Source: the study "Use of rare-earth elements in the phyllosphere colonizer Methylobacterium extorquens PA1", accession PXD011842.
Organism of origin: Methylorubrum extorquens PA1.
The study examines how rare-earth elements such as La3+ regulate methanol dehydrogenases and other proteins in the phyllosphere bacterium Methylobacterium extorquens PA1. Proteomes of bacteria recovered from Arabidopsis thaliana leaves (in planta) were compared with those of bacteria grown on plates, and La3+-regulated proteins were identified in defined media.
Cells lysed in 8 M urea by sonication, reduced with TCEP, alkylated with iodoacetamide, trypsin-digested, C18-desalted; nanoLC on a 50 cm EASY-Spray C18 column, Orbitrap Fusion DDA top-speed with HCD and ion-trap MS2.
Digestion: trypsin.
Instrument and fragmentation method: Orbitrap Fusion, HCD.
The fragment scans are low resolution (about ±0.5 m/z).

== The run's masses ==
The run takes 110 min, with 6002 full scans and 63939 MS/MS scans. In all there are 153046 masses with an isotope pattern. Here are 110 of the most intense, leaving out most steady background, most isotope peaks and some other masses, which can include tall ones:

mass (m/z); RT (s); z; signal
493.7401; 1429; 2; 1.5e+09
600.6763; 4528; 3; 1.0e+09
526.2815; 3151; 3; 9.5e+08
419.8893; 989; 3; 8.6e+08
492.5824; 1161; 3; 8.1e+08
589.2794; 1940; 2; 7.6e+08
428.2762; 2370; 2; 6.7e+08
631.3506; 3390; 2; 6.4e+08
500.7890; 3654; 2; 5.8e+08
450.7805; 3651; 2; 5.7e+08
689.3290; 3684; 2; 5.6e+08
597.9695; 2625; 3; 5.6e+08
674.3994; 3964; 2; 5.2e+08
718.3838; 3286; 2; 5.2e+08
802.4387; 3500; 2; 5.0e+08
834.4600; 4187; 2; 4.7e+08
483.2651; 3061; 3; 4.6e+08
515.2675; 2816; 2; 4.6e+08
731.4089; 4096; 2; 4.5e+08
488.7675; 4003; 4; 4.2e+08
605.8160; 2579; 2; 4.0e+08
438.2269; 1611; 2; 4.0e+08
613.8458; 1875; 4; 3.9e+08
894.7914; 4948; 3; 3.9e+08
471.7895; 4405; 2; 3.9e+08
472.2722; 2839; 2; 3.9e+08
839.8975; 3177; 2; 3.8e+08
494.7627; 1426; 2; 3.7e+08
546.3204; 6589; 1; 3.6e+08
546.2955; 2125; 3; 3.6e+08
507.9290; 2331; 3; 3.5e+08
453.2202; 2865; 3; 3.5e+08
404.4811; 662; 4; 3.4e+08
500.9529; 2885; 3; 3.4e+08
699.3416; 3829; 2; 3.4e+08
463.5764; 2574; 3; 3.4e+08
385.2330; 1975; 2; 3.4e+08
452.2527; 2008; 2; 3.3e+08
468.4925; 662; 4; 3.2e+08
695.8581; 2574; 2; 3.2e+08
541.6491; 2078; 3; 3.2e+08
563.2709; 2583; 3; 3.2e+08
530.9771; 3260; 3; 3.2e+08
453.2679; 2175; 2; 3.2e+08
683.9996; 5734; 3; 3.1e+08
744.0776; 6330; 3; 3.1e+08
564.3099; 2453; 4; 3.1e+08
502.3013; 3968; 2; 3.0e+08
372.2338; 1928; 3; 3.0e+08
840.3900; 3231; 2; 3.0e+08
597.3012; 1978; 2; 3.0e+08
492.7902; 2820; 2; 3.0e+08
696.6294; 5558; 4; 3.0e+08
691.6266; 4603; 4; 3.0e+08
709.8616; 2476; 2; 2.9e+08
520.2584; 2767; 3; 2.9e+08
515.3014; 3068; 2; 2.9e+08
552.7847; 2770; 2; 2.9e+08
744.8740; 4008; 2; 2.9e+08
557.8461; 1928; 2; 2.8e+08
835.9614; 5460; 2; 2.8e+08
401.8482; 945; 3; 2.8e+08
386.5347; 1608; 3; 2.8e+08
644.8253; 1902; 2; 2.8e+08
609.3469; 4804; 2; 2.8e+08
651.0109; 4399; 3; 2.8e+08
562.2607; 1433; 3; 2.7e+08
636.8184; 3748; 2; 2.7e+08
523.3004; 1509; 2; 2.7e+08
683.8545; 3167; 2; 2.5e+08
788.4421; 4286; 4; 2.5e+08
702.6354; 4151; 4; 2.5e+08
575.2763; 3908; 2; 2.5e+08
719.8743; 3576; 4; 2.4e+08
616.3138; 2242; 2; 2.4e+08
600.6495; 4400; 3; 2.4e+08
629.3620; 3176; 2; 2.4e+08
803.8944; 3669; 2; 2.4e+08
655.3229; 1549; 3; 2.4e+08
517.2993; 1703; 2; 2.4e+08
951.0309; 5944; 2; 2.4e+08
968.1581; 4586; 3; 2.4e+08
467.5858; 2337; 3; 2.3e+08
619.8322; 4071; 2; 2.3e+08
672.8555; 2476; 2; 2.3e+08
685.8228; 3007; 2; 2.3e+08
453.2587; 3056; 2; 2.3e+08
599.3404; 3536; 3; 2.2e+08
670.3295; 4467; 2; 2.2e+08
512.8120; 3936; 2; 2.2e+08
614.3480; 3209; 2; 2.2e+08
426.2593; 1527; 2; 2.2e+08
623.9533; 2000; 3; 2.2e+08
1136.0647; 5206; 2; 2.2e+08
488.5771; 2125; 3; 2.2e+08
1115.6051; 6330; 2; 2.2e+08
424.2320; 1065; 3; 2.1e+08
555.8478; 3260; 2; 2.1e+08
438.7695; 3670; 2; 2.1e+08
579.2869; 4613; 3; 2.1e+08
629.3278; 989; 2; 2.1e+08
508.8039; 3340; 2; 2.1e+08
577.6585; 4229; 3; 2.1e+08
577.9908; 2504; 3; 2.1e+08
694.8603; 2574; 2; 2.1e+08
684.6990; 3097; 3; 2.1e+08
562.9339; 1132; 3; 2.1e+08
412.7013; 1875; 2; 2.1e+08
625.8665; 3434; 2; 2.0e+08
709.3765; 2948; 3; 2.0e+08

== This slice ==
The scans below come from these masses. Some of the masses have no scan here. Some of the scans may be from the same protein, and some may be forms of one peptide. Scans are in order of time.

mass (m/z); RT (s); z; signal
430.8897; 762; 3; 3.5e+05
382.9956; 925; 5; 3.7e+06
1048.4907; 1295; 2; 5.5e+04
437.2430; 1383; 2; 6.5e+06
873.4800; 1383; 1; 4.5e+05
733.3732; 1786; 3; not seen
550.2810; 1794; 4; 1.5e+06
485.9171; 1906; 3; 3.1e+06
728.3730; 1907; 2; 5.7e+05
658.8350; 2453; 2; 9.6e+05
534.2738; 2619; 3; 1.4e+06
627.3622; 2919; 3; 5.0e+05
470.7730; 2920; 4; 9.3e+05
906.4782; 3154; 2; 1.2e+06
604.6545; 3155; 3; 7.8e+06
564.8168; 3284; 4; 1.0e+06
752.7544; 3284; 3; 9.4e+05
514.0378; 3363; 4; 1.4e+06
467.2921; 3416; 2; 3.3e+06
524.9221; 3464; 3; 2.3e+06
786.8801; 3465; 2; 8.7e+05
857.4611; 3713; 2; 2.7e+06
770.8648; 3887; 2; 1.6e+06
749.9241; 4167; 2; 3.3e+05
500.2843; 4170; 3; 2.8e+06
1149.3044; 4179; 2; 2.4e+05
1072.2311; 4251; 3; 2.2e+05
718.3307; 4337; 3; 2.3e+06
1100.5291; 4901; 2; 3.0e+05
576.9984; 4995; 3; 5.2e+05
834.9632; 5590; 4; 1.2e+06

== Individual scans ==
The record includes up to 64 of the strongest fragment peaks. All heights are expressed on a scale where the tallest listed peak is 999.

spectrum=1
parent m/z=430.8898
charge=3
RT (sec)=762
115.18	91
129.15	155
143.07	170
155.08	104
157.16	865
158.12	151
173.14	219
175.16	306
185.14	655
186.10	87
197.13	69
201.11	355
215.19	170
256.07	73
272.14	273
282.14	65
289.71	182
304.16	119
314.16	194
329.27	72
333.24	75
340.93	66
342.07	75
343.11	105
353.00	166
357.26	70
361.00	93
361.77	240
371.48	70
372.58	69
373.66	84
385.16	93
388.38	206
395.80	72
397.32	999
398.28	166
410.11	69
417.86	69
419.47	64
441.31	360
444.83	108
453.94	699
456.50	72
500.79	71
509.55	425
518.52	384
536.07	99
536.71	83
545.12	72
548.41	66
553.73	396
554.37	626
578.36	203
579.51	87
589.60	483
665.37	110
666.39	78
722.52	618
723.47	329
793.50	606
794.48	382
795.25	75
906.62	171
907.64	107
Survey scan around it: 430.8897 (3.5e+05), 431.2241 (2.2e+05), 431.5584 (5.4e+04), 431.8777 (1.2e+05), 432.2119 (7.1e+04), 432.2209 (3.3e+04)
Peak identities: 175.16: y1, 304.16: y2, 441.31: y3, 578.36: y4, 289.71: y4²⁺, 665.37: y5, 333.24: y5²⁺, 722.52: y6, 361.77: y6²⁺, 793.50: y7, 397.32: y7²⁺, 906.62: y8, 453.94: y8²⁺, 518.52: y9²⁺, 553.73: y10²⁺, 589.60: y11²⁺, 185.14: b2, 256.07: b3, 385.16: b4, 314.16: b7²⁺, 388.38: y7-H2O²⁺, 444.83: y8-H2O²⁺, 157.16: a2 or y1-H2O, 579.51: y4 isotope, 723.47: y6 isotope, 794.48: y7 isotope, 907.64: y8 isotope
Proposed peptide: LAAEIAGSHHER
Certainty: firm, 99%
Lower-ranked matches: n/a
Source protein: Response regulator (KEC54_02810, A0AAX3WG73, Methylorubrum extorquens)

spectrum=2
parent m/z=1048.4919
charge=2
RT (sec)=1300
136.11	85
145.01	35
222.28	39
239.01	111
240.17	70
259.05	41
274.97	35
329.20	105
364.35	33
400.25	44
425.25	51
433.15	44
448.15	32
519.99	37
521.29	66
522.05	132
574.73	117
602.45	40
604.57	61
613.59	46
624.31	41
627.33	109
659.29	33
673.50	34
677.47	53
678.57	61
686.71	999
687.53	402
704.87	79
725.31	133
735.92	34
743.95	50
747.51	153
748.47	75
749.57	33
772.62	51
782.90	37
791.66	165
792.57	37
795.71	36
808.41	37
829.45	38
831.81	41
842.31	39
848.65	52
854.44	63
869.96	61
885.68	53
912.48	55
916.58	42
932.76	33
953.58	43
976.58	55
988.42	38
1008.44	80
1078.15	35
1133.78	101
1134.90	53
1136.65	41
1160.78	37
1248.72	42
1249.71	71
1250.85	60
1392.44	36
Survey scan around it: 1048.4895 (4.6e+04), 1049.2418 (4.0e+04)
Peak identities: nothing assigned
Proposed peptide: no reliable match

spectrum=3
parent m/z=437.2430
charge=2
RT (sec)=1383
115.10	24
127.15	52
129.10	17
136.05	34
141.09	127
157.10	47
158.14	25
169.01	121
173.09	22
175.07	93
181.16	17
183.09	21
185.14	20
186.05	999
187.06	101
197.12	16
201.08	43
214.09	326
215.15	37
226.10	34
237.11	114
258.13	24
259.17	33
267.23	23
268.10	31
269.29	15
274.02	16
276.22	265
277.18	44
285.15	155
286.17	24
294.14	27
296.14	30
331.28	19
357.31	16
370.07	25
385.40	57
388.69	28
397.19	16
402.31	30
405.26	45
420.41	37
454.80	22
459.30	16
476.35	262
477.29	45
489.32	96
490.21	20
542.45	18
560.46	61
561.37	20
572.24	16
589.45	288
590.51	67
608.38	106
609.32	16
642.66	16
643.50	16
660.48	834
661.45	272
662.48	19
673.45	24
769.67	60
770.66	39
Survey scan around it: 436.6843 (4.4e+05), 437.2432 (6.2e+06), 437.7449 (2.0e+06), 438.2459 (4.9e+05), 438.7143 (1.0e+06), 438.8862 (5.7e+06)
Peak identities: 175.07: y1, 276.22: y2, 405.26: y3, 476.35: y4, 589.45: y5, 660.48: y6, 214.09: b2, 285.15: b3, 157.10: y1-H2O, 258.13: y2-H2O, 259.17: y2-NH3, 267.23: b3-H2O, 268.10: b3-NH3, 186.05: a2, 477.29: y4 isotope, 590.51: y5 isotope, 661.45: y6 isotope
Proposed peptide: NVALAETR
Certainty: firm, 99%
Lower-ranked matches: n/a
Source protein: 4-hydroxy-tetrahydrodipicolinate reductase (dapB, A0A1S1P516, Methylorubrum extorquens)

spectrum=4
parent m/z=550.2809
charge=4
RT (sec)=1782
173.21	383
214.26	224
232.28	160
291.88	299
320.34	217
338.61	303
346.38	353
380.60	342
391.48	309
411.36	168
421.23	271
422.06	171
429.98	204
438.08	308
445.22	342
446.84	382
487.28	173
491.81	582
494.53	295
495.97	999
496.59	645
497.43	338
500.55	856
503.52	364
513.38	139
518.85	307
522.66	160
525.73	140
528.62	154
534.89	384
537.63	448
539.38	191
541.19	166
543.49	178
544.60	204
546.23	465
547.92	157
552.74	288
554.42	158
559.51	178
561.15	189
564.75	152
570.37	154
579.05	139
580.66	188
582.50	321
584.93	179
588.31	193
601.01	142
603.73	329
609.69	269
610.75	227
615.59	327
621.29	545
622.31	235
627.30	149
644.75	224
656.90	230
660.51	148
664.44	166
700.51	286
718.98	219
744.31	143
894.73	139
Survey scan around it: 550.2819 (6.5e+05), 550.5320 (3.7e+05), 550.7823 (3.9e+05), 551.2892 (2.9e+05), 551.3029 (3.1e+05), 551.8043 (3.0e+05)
Peak identities: 232.28: y2, 346.38: y3, 445.22: y4, 582.50: y5, 291.88: y5²⁺, 391.48: y7²⁺, 894.73: y8, 744.31: y13²⁺, 496.59: y13³⁺, 621.29: y17³⁺, 554.42: b5, 603.73: b11²⁺, 320.34: b3-H2O, 173.21: a2, 546.23: p-H2O⁴⁺
Proposed peptide: SIHTDGTHENIVLAQHVNGR
Certainty: good, 95%
Lower-ranked matches: n/a
Source protein: Transmembrane protein (BK022_20475, A0A1S1P0Q9, Methylorubrum extorquens)

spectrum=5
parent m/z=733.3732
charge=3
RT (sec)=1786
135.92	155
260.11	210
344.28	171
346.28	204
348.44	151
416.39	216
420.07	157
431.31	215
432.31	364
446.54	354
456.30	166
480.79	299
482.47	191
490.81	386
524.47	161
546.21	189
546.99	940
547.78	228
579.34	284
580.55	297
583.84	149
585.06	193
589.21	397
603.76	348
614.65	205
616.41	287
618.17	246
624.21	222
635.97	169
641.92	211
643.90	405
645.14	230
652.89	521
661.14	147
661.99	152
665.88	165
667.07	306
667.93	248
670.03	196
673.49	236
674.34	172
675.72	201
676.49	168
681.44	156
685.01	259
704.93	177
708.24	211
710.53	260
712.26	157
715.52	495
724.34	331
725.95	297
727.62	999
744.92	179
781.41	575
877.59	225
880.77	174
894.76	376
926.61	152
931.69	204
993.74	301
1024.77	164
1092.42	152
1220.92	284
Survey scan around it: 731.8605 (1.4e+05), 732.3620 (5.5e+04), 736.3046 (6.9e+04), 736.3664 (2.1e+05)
The same neutral mass as scan 4, in a different charge state and at about the same time. Shared peaks include scan 4's b11²⁺, y3 and y8.
Peak identities: 346.28: y3, 710.53: y6, 781.41: y7, 894.76: y8, 993.74: y9, 1220.92: y11, 880.77: y16²⁺, 667.07: y18³⁺, 1092.42: b10, 546.99: b10²⁺, 603.76: b11²⁺, 652.89: b12²⁺, 744.92: b14²⁺, 675.72: y12²⁺ or b19³⁺, 877.59: b16²⁺ or y8-NH3, 727.62: p-H2O³⁺
Proposed peptide: SIHTDGTHENIVLAQHVNGR
Certainty: firm, 99%
Lower-ranked matches: n/a
Source protein: Transmembrane protein (BK022_20475, A0A1S1P0Q9, Methylorubrum extorquens)

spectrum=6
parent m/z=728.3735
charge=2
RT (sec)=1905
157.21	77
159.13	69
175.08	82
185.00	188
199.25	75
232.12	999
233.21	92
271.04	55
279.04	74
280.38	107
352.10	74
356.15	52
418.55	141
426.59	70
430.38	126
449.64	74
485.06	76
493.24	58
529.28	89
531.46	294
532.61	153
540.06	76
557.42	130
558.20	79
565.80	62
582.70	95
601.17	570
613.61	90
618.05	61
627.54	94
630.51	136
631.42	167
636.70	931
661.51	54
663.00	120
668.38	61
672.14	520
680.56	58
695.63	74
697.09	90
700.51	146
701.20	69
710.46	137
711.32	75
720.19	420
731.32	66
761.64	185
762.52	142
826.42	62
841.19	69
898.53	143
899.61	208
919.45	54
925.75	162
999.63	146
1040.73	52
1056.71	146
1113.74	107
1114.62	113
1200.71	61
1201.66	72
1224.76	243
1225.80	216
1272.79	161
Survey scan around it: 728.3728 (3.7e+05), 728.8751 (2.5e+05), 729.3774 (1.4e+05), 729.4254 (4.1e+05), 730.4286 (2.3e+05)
Peak identities: 175.08: y1, 232.12: y2, 418.55: y4, 531.46: y5, 630.51: y6, 761.64: y7, 898.53: y8, 999.63: y9, 1056.71: y10, 1113.74: y11, 557.42: y11²⁺, 1200.71: y12, 601.17: y12²⁺, 636.70: y13²⁺, 672.14: y14²⁺, 695.63: b8, 826.42: b9, 925.75: b10, 1224.76: b13, 627.54: y13-H2O²⁺, 663.00: y14-H2O²⁺, 1225.80: b13 isotope
Proposed peptide: IAASGGTHMVIADGR
Certainty: firm, 99%
Lower-ranked matches: n/a
Source protein: Glutamate 5-kinase (proB, A0AAX3WBN0, Methylorubrum extorquens)

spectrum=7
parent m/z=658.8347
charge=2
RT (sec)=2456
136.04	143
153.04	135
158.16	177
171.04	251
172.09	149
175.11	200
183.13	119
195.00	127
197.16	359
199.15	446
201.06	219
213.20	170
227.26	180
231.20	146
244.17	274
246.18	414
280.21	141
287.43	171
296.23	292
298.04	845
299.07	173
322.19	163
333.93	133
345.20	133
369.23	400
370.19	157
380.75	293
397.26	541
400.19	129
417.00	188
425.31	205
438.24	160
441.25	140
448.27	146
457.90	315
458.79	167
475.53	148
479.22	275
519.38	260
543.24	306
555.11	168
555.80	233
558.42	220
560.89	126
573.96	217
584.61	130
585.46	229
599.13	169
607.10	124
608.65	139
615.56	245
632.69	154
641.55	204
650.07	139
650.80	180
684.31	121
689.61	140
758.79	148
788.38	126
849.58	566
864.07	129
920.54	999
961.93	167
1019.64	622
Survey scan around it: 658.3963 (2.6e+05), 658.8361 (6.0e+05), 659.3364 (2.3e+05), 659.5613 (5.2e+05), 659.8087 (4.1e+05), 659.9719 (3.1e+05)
Peak identities: 175.11: y1, 246.18: y2, 448.27: y4, 519.38: y5, 689.61: y7, 849.58: y8, 425.31: y8²⁺, 920.54: y9, 1019.64: y10, 608.65: y12²⁺, 199.15: b2, 298.04: b3, 397.26: b4, 158.16: y1-NH3, 280.21: b3-H2O, 171.04: a2, 369.23: a4, 650.07: p-H2O²⁺
Proposed peptide: TPVVAC(cam)GIASDAR
Certainty: firm, 99%
Lower-ranked matches: n/a
Source protein: Two-component flagellar sigma-54 dependent transcriptional regulator, Fis family (flbD, A0A2N9AKT6, Methylorubrum extorquens)

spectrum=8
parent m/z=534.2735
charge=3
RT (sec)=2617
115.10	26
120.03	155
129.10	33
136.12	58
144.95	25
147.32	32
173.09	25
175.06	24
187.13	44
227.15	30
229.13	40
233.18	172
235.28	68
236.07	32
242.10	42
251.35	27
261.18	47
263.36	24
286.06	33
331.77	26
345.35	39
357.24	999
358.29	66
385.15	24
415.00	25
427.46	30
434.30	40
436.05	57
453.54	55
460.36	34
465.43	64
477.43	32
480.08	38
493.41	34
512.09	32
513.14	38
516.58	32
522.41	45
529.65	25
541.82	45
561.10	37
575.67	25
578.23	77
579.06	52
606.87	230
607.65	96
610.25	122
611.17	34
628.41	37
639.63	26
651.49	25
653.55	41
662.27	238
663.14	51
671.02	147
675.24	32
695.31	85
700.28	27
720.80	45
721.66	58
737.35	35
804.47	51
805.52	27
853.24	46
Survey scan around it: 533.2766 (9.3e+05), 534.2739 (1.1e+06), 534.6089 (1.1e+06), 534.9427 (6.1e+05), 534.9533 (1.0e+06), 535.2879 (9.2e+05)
Peak identities: 175.06: y1, 345.35: y3, 460.36: y4, 357.24: y6²⁺, 606.87: y11²⁺, 671.02: y12²⁺, 261.18: b2, 695.31: y6-H2O, 233.18: a2, 662.27: y12-NH3²⁺ or y12-H2O²⁺, 120.03: imm(F)
Proposed peptide: FLQGPETDPRDVAR
Certainty: firm, 99%
Lower-ranked matches: n/a
Source protein: Blue-light-activated histidine kinase (KEC54_04370, A0AAX3WK05, Methylorubrum extorquens)

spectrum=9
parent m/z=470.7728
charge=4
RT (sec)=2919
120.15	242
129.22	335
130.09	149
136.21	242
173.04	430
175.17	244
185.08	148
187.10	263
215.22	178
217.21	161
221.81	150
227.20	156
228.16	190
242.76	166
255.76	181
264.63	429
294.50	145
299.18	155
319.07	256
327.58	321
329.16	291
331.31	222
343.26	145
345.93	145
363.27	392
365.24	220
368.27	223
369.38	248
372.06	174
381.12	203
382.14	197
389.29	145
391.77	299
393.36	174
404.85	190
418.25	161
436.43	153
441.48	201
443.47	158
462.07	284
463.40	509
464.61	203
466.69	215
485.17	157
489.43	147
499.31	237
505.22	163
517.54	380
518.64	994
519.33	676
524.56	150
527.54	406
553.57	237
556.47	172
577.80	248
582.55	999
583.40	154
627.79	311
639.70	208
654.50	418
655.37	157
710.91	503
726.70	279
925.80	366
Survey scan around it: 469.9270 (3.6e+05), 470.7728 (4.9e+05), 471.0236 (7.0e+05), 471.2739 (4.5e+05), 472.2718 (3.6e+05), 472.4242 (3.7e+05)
Peak identities: 175.17: y1, 389.29: y3, 517.54: y4, 654.50: y5, 925.80: y8, 463.40: y8²⁺, 527.54: y9²⁺, 627.79: y11²⁺, 228.16: b2, 443.47: b4, 556.47: b5, 466.69: p-H2O⁴⁺, 655.37: y5 isotope
Proposed peptide: VKNTIATVQSIAHQTLR
Certainty: firm, 99%
Lower-ranked matches: n/a
Source protein: Blue-light-activated histidine kinase (KEC54_04370, A0AAX3WK05, Methylorubrum extorquens)

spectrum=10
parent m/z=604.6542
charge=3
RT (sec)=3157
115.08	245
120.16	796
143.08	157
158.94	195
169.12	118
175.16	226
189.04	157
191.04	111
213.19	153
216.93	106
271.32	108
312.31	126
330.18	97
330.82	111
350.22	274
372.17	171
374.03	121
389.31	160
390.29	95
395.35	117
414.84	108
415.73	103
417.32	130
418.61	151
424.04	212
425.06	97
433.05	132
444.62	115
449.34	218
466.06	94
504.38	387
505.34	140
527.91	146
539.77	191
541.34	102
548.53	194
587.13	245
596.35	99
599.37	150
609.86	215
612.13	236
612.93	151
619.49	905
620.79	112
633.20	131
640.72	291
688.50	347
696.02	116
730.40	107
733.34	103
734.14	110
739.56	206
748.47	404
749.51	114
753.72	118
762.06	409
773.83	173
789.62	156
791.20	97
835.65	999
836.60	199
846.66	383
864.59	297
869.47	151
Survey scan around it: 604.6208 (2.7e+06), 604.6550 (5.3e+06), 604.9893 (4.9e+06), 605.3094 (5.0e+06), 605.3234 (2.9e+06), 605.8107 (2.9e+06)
Peak identities: 175.16: y1, 389.31: y3, 504.38: y4, 619.49: y5, 748.47: y6, 835.65: y7, 633.20: y12²⁺, 213.19: b2, 350.22: b3, 449.34: b4, 548.53: b5, 864.59: b9, 433.05: b9²⁺, 730.40: y6-H2O, 688.50: b7-H2O, 505.34: y4 isotope, 749.51: y6 isotope, 836.60: y7 isotope
Proposed peptide: IVHVVGTTGLSEDDLTR
Certainty: firm, 99%
Lower-ranked matches: n/a
Source protein: 4-hydroxy-tetrahydrodipicolinate reductase (dapB, A0A1S1P516, Methylorubrum extorquens)

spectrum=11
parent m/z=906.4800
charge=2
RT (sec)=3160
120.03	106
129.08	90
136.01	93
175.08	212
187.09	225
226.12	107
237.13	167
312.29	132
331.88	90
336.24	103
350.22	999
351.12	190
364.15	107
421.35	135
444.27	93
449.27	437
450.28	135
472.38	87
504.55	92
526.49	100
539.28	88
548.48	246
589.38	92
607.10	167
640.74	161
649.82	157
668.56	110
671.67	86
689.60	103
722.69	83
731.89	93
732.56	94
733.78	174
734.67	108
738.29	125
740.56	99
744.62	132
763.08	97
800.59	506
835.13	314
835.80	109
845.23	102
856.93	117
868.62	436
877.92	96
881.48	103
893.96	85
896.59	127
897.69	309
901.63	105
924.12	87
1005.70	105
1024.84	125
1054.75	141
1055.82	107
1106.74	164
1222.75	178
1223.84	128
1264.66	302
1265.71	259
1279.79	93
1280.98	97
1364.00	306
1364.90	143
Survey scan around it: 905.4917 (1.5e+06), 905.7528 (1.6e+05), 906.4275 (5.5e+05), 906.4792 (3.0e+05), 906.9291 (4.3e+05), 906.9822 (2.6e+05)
Same neutral mass as scan 10, in a different charge state and at about the same time. The peaks in common include scan 10's b3, b4, b5, y1 and y4.
Peak identities: 175.08: y1, 504.55: y4, 835.13: y7, 1005.70: y9, 1106.74: y10, 1264.66: y12, 1364.00: y13, 731.89: y14²⁺, 800.59: y15²⁺, 350.22: b3, 449.27: b4, 548.48: b5, 421.35: a4, 897.69: p-H2O²⁺, 351.12: b3 isotope, 450.28: b4 isotope, 1265.71: y12 isotope, 1364.90: y13 isotope
Proposed peptide: IVHVVGTTGLSEDDLTR
Certainty: firm, 99%
Lower-ranked matches: n/a
Source protein: 4-hydroxy-tetrahydrodipicolinate reductase (dapB, A0A1S1P516, Methylorubrum extorquens)

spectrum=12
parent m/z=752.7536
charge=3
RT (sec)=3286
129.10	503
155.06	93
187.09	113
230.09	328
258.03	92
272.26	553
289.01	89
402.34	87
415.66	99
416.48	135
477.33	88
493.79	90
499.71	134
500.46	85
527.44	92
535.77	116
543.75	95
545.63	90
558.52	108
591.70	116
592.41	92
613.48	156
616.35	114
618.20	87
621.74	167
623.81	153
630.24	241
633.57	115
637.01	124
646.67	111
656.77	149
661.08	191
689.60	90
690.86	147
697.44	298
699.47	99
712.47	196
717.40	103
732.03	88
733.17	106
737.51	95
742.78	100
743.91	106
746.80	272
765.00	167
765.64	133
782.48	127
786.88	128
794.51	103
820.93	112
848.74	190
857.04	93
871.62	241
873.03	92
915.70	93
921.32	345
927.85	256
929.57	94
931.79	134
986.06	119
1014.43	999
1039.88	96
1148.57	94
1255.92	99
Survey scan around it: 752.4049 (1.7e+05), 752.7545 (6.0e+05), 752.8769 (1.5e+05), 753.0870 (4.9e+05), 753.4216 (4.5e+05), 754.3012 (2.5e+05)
Peak identities: 613.48: y6, 656.77: y12²⁺, 820.93: y15²⁺, 871.62: y16²⁺, 921.32: y17²⁺, 1014.43: y19²⁺, 230.09: b2, 616.35: b6, 129.10: y1-H2O, 712.47: b7-NH3
Proposed peptide: TKGEVTLTDNTLKLEGLPAQK
Certainty: good, 90%
Lower-ranked matches: n/a
Source protein: Transmembrane protein (BK022_20475, A0A1S1P0Q9, Methylorubrum extorquens)

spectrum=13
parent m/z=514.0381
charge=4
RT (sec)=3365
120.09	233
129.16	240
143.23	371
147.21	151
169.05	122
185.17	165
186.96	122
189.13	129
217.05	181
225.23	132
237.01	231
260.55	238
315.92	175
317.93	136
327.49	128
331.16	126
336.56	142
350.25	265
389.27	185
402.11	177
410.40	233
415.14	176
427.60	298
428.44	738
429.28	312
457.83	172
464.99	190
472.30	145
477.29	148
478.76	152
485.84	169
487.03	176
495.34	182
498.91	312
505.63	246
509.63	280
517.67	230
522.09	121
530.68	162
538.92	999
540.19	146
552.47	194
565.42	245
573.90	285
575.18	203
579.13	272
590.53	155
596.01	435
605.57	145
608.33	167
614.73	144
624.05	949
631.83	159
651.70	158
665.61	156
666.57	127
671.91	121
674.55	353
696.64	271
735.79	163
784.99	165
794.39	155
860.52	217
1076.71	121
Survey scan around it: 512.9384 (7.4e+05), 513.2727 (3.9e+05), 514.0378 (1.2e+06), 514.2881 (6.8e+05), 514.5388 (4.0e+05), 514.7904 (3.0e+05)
Compared with scan 10, this peptide measures about 241.18 Da heavier. Shared peaks include scan 10's b3. Moved by the same mass: scan 10's y5 to 860.52 (y7 here), y7 to 1076.71 (y9 here).
Peak identities: 147.21: y1, 517.67: y4, 315.92: y5²⁺, 860.52: y7, 1076.71: y9, 538.92: y9²⁺, 624.05: y11²⁺, 674.55: y12²⁺, 350.25: b3, 605.57: b6, 129.16: y1-H2O
Proposed peptide: IVHVVGTTGLSEDDLTRLK
Certainty: firm, 99%
Lower-ranked matches: n/a
Source protein: 4-hydroxy-tetrahydrodipicolinate reductase (dapB, A0A1S1P516, Methylorubrum extorquens)

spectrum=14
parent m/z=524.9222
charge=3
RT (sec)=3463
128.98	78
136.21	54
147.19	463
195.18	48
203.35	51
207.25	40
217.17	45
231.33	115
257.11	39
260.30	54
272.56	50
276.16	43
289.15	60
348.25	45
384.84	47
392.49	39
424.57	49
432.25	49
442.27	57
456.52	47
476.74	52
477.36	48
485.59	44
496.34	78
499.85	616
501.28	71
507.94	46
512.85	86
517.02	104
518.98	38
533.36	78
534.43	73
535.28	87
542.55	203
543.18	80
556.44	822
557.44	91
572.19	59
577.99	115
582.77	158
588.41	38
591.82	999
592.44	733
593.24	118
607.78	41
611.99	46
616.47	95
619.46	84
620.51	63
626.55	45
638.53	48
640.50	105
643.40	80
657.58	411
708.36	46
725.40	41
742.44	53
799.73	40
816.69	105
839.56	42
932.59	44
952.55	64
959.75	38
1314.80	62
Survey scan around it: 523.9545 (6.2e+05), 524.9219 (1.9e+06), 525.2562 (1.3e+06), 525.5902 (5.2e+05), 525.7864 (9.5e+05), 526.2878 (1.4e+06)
Peak identities: 147.19: y2, 260.30: y3, 231.33: b2, 384.84: b6²⁺, 499.85: b8²⁺, 556.44: b9²⁺, 591.82: b10²⁺, 657.58: b11²⁺, 742.44: b13²⁺, 128.98: y2-H2O, 582.77: b10-H2O²⁺
Proposed peptide: TEMIHRDDLAMIGA
Certainty: firm, 99%
Lower-ranked matches: n/a
Source protein: Glutamate 5-kinase (proB, A0AAX3WBN0, Methylorubrum extorquens)

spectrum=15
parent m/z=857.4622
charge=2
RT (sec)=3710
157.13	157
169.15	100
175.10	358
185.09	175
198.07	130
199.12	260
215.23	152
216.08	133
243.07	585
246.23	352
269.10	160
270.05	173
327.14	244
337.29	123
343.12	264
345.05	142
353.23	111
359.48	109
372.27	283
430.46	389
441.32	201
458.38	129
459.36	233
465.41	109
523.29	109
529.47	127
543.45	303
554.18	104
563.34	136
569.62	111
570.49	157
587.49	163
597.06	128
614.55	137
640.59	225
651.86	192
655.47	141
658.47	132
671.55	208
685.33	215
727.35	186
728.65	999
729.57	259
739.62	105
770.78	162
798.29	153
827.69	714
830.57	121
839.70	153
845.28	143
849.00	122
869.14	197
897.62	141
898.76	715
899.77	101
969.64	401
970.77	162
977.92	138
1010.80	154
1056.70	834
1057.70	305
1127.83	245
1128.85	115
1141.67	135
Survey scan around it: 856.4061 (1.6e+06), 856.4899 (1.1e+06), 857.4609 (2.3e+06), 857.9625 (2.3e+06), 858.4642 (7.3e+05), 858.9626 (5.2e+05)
Peak identities: 175.10: y1, 246.23: y2, 359.48: y3, 430.46: y4, 543.45: y5, 671.55: y6, 728.65: y7, 827.69: y8, 898.76: y9, 969.64: y10, 1056.70: y11, 1127.83: y12, 243.07: b2, 372.27: b3, 459.36: b4, 587.49: b5, 658.47: b6, 157.13: y1-H2O, 441.32: b4-H2O, 727.35: b7-H2O, 215.23: a2, 729.57: y7 isotope, 899.77: y9 isotope, 970.77: y10 isotope, 1057.70: y11 isotope, 1128.85: y12 isotope
Proposed peptide: LEESQASAAVGQIALAR
Certainty: firm, 99%
Lower-ranked matches: n/a
Source protein: Glutamate 5-kinase (proB, A0AAX3WBN0, Methylorubrum extorquens)

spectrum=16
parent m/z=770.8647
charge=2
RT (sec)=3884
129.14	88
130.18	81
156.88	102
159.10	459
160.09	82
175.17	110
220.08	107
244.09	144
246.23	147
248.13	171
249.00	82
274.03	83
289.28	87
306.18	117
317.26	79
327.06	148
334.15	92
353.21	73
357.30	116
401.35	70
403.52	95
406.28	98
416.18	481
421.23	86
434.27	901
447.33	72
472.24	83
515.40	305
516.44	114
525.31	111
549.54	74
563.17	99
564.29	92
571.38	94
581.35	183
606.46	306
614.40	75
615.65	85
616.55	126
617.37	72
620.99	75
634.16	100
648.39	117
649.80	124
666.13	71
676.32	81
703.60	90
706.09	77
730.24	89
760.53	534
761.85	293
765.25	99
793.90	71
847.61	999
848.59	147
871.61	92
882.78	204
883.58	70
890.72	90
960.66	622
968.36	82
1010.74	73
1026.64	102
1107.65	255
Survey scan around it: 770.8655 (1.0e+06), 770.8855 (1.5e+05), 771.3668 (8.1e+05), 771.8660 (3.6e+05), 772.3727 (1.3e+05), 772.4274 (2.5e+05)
Peak identities: 175.17: y1, 246.23: y2, 317.26: y3, 515.40: y5, 616.55: y6, 703.60: y7, 760.53: y8, 847.61: y9, 960.66: y10, 1107.65: y11, 248.13: b2, 434.27: b3, 581.35: b4, 1026.64: b9, 401.35: y4-NH3, 416.18: b3-H2O, 676.32: b5-H2O, 406.28: a3, 761.85: p-H2O²⁺, 159.10: imm(W), 516.44: y5 isotope, 848.59: y9 isotope
Proposed peptide: C(cam)SWFLSGSTPTAAR
Certainty: firm, 99%
Lower-ranked matches: n/a
Source protein: Glutamate 5-kinase (proB, A0AAX3WBN0, Methylorubrum extorquens)

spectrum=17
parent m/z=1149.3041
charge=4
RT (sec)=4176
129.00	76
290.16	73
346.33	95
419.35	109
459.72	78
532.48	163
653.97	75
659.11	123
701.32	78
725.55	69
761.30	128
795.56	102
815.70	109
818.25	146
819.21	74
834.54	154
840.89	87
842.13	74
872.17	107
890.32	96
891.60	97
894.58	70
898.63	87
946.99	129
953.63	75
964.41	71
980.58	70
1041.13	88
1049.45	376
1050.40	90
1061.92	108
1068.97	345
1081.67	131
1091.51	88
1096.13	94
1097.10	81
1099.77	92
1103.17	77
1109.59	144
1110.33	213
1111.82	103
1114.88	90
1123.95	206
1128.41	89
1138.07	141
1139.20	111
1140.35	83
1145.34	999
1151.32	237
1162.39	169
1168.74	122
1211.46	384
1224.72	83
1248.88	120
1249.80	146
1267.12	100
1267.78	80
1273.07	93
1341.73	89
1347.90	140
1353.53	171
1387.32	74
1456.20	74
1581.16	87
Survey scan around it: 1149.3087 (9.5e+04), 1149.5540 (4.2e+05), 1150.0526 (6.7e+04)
Peak identities: nothing assigned
Proposed peptide: none found

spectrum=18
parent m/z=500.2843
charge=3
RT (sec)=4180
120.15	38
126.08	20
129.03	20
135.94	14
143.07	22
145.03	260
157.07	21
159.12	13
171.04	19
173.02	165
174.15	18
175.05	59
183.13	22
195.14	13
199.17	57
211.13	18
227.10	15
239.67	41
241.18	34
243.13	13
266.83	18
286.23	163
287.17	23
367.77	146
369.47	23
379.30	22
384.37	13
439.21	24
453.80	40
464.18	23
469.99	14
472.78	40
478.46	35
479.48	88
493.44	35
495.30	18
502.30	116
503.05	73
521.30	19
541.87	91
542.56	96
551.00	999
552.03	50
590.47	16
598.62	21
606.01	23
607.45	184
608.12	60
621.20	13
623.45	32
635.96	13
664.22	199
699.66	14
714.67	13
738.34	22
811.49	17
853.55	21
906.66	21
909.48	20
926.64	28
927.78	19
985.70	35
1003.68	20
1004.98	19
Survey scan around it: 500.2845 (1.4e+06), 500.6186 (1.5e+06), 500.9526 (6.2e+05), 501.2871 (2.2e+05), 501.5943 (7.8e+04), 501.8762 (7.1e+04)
Peak identities: 175.05: y1, 551.00: y9²⁺, 367.77: y9³⁺, 607.45: y10²⁺, 173.02: b2, 286.23: b3, 541.87: y9-H2O²⁺, 542.56: y9-NH3²⁺, 145.03: a2, 502.30: y8²⁺ or b10-H2O²⁺, 664.22: b7 or y11²⁺, 120.15: imm(F)
Proposed peptide: TALLPPALEDFRR
Certainty: firm, 99%
Lower-ranked matches: n/a
Source protein: Glutamate 5-kinase (proB, A0AAX3WBN0, Methylorubrum extorquens)

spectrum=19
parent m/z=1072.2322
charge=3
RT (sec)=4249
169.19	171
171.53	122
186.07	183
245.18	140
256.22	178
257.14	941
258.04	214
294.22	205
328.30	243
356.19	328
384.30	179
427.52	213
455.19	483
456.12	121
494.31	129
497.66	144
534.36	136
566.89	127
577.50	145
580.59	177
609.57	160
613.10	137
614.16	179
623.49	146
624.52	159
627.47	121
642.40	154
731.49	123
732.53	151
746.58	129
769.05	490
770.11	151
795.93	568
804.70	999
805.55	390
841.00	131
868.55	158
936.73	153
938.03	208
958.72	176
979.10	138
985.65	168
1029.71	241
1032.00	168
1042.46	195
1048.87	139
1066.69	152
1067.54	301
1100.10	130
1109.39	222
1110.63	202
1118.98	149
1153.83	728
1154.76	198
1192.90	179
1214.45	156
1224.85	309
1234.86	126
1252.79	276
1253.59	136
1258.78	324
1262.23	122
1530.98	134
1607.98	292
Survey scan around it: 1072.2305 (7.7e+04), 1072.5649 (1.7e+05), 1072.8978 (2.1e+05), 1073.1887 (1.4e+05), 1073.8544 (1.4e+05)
Peak identities: 294.22: y2, 494.31: y4, 1153.83: y10, 577.50: y10²⁺, 1224.85: y11, 613.10: y11²⁺, 1048.87: y31³⁺, 186.07: b2, 257.14: b3, 356.19: b4, 1192.90: b12, 769.05: b16²⁺, 804.70: b17²⁺, 1032.00: b22²⁺, 624.52: y5-NH3, 169.19: b2-NH3, 328.30: a4, 623.49: y5-H2O or a7, 1607.98: y15 or b17, 1066.69: p-H2O³⁺, 1154.76: y10 isotope
Proposed peptide: ANAVPTPTKAQLGTDAAPASQAPVNTTFTVFK
Certainty: good, 90%
Lower-ranked matches: n/a
Source protein: Transmembrane protein (BK022_20475, A0A1S1P0Q9, Methylorubrum extorquens)

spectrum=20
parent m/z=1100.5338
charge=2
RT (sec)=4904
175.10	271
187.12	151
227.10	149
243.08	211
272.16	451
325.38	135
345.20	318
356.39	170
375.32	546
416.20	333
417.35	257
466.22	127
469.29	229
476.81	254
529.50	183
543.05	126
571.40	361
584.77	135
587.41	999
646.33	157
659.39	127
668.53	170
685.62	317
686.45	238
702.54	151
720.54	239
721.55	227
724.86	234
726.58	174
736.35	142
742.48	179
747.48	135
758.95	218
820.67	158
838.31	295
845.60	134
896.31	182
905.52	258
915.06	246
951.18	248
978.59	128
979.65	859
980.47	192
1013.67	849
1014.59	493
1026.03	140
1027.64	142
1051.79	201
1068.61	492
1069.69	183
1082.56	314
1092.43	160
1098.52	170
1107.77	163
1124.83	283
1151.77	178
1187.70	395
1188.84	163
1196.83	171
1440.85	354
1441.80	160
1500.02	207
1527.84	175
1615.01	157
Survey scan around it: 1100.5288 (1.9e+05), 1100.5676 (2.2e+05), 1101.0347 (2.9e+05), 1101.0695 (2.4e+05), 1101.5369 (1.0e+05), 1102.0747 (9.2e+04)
Peak identities: 175.10: y1, 345.20: y3, 571.40: y5, 685.62: y6, 905.52: y8, 1068.61: y9, 1196.83: y11, 1440.85: y13, 1527.84: y14, 951.18: y19²⁺, 742.48: b8-H2O, 272.16: a2, 1092.43: p-NH3²⁺, 1069.69: y9 isotope, 1441.80: y13 isotope
Proposed peptide: WIGTGGTSPFGAYGYNPEGIR
Certainty: good, 90%
Lower-ranked matches: n/a
Source protein: VWA domain-containing protein (KEC54_25665, A0AAX3WGE4, Methylorubrum extorquens)

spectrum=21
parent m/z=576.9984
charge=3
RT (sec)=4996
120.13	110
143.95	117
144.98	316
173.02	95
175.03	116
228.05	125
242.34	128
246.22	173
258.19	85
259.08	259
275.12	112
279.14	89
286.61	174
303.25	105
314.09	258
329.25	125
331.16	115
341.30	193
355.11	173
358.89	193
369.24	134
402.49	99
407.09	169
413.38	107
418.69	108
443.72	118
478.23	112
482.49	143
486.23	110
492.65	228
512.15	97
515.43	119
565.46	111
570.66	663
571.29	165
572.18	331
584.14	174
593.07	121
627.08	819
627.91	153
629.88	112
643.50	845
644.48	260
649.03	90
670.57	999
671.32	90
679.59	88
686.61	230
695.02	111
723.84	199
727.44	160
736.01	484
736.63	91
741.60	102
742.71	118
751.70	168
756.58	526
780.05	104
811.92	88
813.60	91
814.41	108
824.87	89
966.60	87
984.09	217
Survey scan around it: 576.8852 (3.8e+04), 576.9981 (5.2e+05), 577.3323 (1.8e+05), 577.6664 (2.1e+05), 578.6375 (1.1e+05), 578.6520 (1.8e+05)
Peak identities: 303.25: y2, 402.49: y3, 515.43: y4, 643.50: y6, 756.58: y7, 492.65: y9²⁺, 570.66: y11²⁺, 627.08: y12²⁺, 670.57: y13²⁺, 736.01: y14²⁺, 144.98: b2, 259.08: b3, 572.18: y5 or b6-H2O, 571.29: p-H2O³⁺, 644.48: y6 isotope
Proposed peptide: SGNMSLGVNLLAGLVRK
Certainty: firm, 99%
Lower-ranked matches: n/a
Source protein: 4-hydroxy-tetrahydrodipicolinate reductase (dapB, A0A1S1P516, Methylorubrum extorquens)

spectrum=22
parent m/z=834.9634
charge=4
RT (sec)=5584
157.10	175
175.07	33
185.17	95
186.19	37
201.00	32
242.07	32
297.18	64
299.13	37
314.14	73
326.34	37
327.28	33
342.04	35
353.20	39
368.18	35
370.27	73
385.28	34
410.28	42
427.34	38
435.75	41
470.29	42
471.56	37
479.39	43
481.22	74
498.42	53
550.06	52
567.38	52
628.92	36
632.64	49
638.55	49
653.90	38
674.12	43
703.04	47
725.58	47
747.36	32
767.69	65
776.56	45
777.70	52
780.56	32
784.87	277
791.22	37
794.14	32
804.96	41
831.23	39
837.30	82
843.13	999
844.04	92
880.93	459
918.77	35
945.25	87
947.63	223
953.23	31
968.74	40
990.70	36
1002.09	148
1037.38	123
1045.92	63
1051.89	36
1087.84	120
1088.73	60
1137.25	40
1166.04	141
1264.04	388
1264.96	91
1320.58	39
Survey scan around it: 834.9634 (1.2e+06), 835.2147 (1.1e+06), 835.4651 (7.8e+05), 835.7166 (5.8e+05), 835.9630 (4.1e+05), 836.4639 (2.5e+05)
Peak identities: 784.87: y7, 945.25: y18²⁺, 1037.38: y20²⁺, 1087.84: y21²⁺, 1137.25: y22²⁺, 1166.04: y23²⁺, 1264.04: y25²⁺, 843.13: y25³⁺, 1320.58: y26²⁺, 947.63: y28³⁺, 185.17: b2, 370.27: b4, 427.34: b5, 498.42: b6, 410.28: b5-NH3, 567.38: b7-H2O, 990.70: b11-NH3, 880.93: y17²⁺ or y26³⁺
Proposed peptide: ALQGGASLLPVGVTAIEGSFAKGDTVLIRGPEGR
Certainty: good, 90%
Lower-ranked matches: n/a
Source protein: Glutamate 5-kinase (proB, A0AAX3WBN0, Methylorubrum extorquens)

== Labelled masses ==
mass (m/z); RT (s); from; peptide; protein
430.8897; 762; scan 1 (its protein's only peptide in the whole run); LAAEIAGSHHER; Response regulator (A0AAX3WG73) (rests on one peptide)
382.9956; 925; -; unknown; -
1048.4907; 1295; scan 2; unknown; -
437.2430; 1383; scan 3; NVALAETR; dapB
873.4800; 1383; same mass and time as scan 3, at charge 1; NVALAETR; dapB
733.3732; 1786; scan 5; SIHTDGTHENIVLAQHVNGR; Transmembrane protein (A0A1S1P0Q9)
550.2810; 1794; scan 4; SIHTDGTHENIVLAQHVNGR; Transmembrane protein (A0A1S1P0Q9)
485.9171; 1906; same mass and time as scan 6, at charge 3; IAASGGTHMVIADGR; proB
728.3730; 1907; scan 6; IAASGGTHMVIADGR; proB
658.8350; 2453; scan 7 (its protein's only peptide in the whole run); TPVVAC(cam)GIASDAR; flbD (rests on one peptide)
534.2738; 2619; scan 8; FLQGPETDPRDVAR; Blue-light-activated histidine kinase (A0AAX3WK05)
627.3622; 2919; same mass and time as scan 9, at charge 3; VKNTIATVQSIAHQTLR; Blue-light-activated histidine kinase (A0AAX3WK05)
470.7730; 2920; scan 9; VKNTIATVQSIAHQTLR; Blue-light-activated histidine kinase (A0AAX3WK05)
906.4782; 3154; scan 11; IVHVVGTTGLSEDDLTR; dapB
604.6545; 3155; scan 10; IVHVVGTTGLSEDDLTR; dapB
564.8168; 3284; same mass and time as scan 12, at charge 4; TKGEVTLTDNTLKLEGLPAQK; Transmembrane protein (A0A1S1P0Q9)
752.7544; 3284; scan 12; TKGEVTLTDNTLKLEGLPAQK; Transmembrane protein (A0A1S1P0Q9)
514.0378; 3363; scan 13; IVHVVGTTGLSEDDLTRLK; dapB
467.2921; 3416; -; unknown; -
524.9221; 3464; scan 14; TEMIHRDDLAMIGA; proB
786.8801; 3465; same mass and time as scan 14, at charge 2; TEMIHRDDLAMIGA; proB
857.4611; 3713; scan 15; LEESQASAAVGQIALAR; proB
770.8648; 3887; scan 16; C(cam)SWFLSGSTPTAAR; proB
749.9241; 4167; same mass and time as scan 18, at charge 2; TALLPPALEDFRR; proB
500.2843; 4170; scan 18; TALLPPALEDFRR; proB
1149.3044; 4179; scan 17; unknown; -
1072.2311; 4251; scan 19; ANAVPTPTKAQLGTDAAPASQAPVNTTFTVFK; Transmembrane protein (A0A1S1P0Q9)
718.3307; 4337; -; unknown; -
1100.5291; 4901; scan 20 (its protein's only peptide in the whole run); WIGTGGTSPFGAYGYNPEGIR; VWA domain-containing protein (A0AAX3WGE4) (rests on one peptide)
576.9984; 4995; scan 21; SGNMSLGVNLLAGLVRK; dapB
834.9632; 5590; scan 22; ALQGGASLLPVGVTAIEGSFAKGDTVLIRGPEGR; proB

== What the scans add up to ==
- Scans 3, 10, 11, 13 and 21: 4 peptides of 4-hydroxy-tetrahydrodipicolinate reductase (dapB, A0A1S1P516, Methylorubrum extorquens). These scans cover residues 92-110, 121-137 and 178-185 of its 267 residues.
- Scans 4, 5, 12 and 19: 3 peptides of Transmembrane protein (BK022_20475, A0A1S1P0Q9, Methylorubrum extorquens). These scans cover residues 2-21 and 87-139 of its 217 residues.
- Scans 6, 14, 15, 16, 18 and 22: 6 peptides of Glutamate 5-kinase (proB, A0AAX3WBN0, Methylorubrum extorquens). These scans cover residues 2-14, 78-94, 232-246, 260-273, 296-329 and 364-377 of its 377 residues.
- Scans 8 and 9: 2 peptides of Blue-light-activated histidine kinase (KEC54_04370, A0AAX3WK05, Methylorubrum extorquens). These scans cover residues 72-85 and 302-318 of its 488 residues.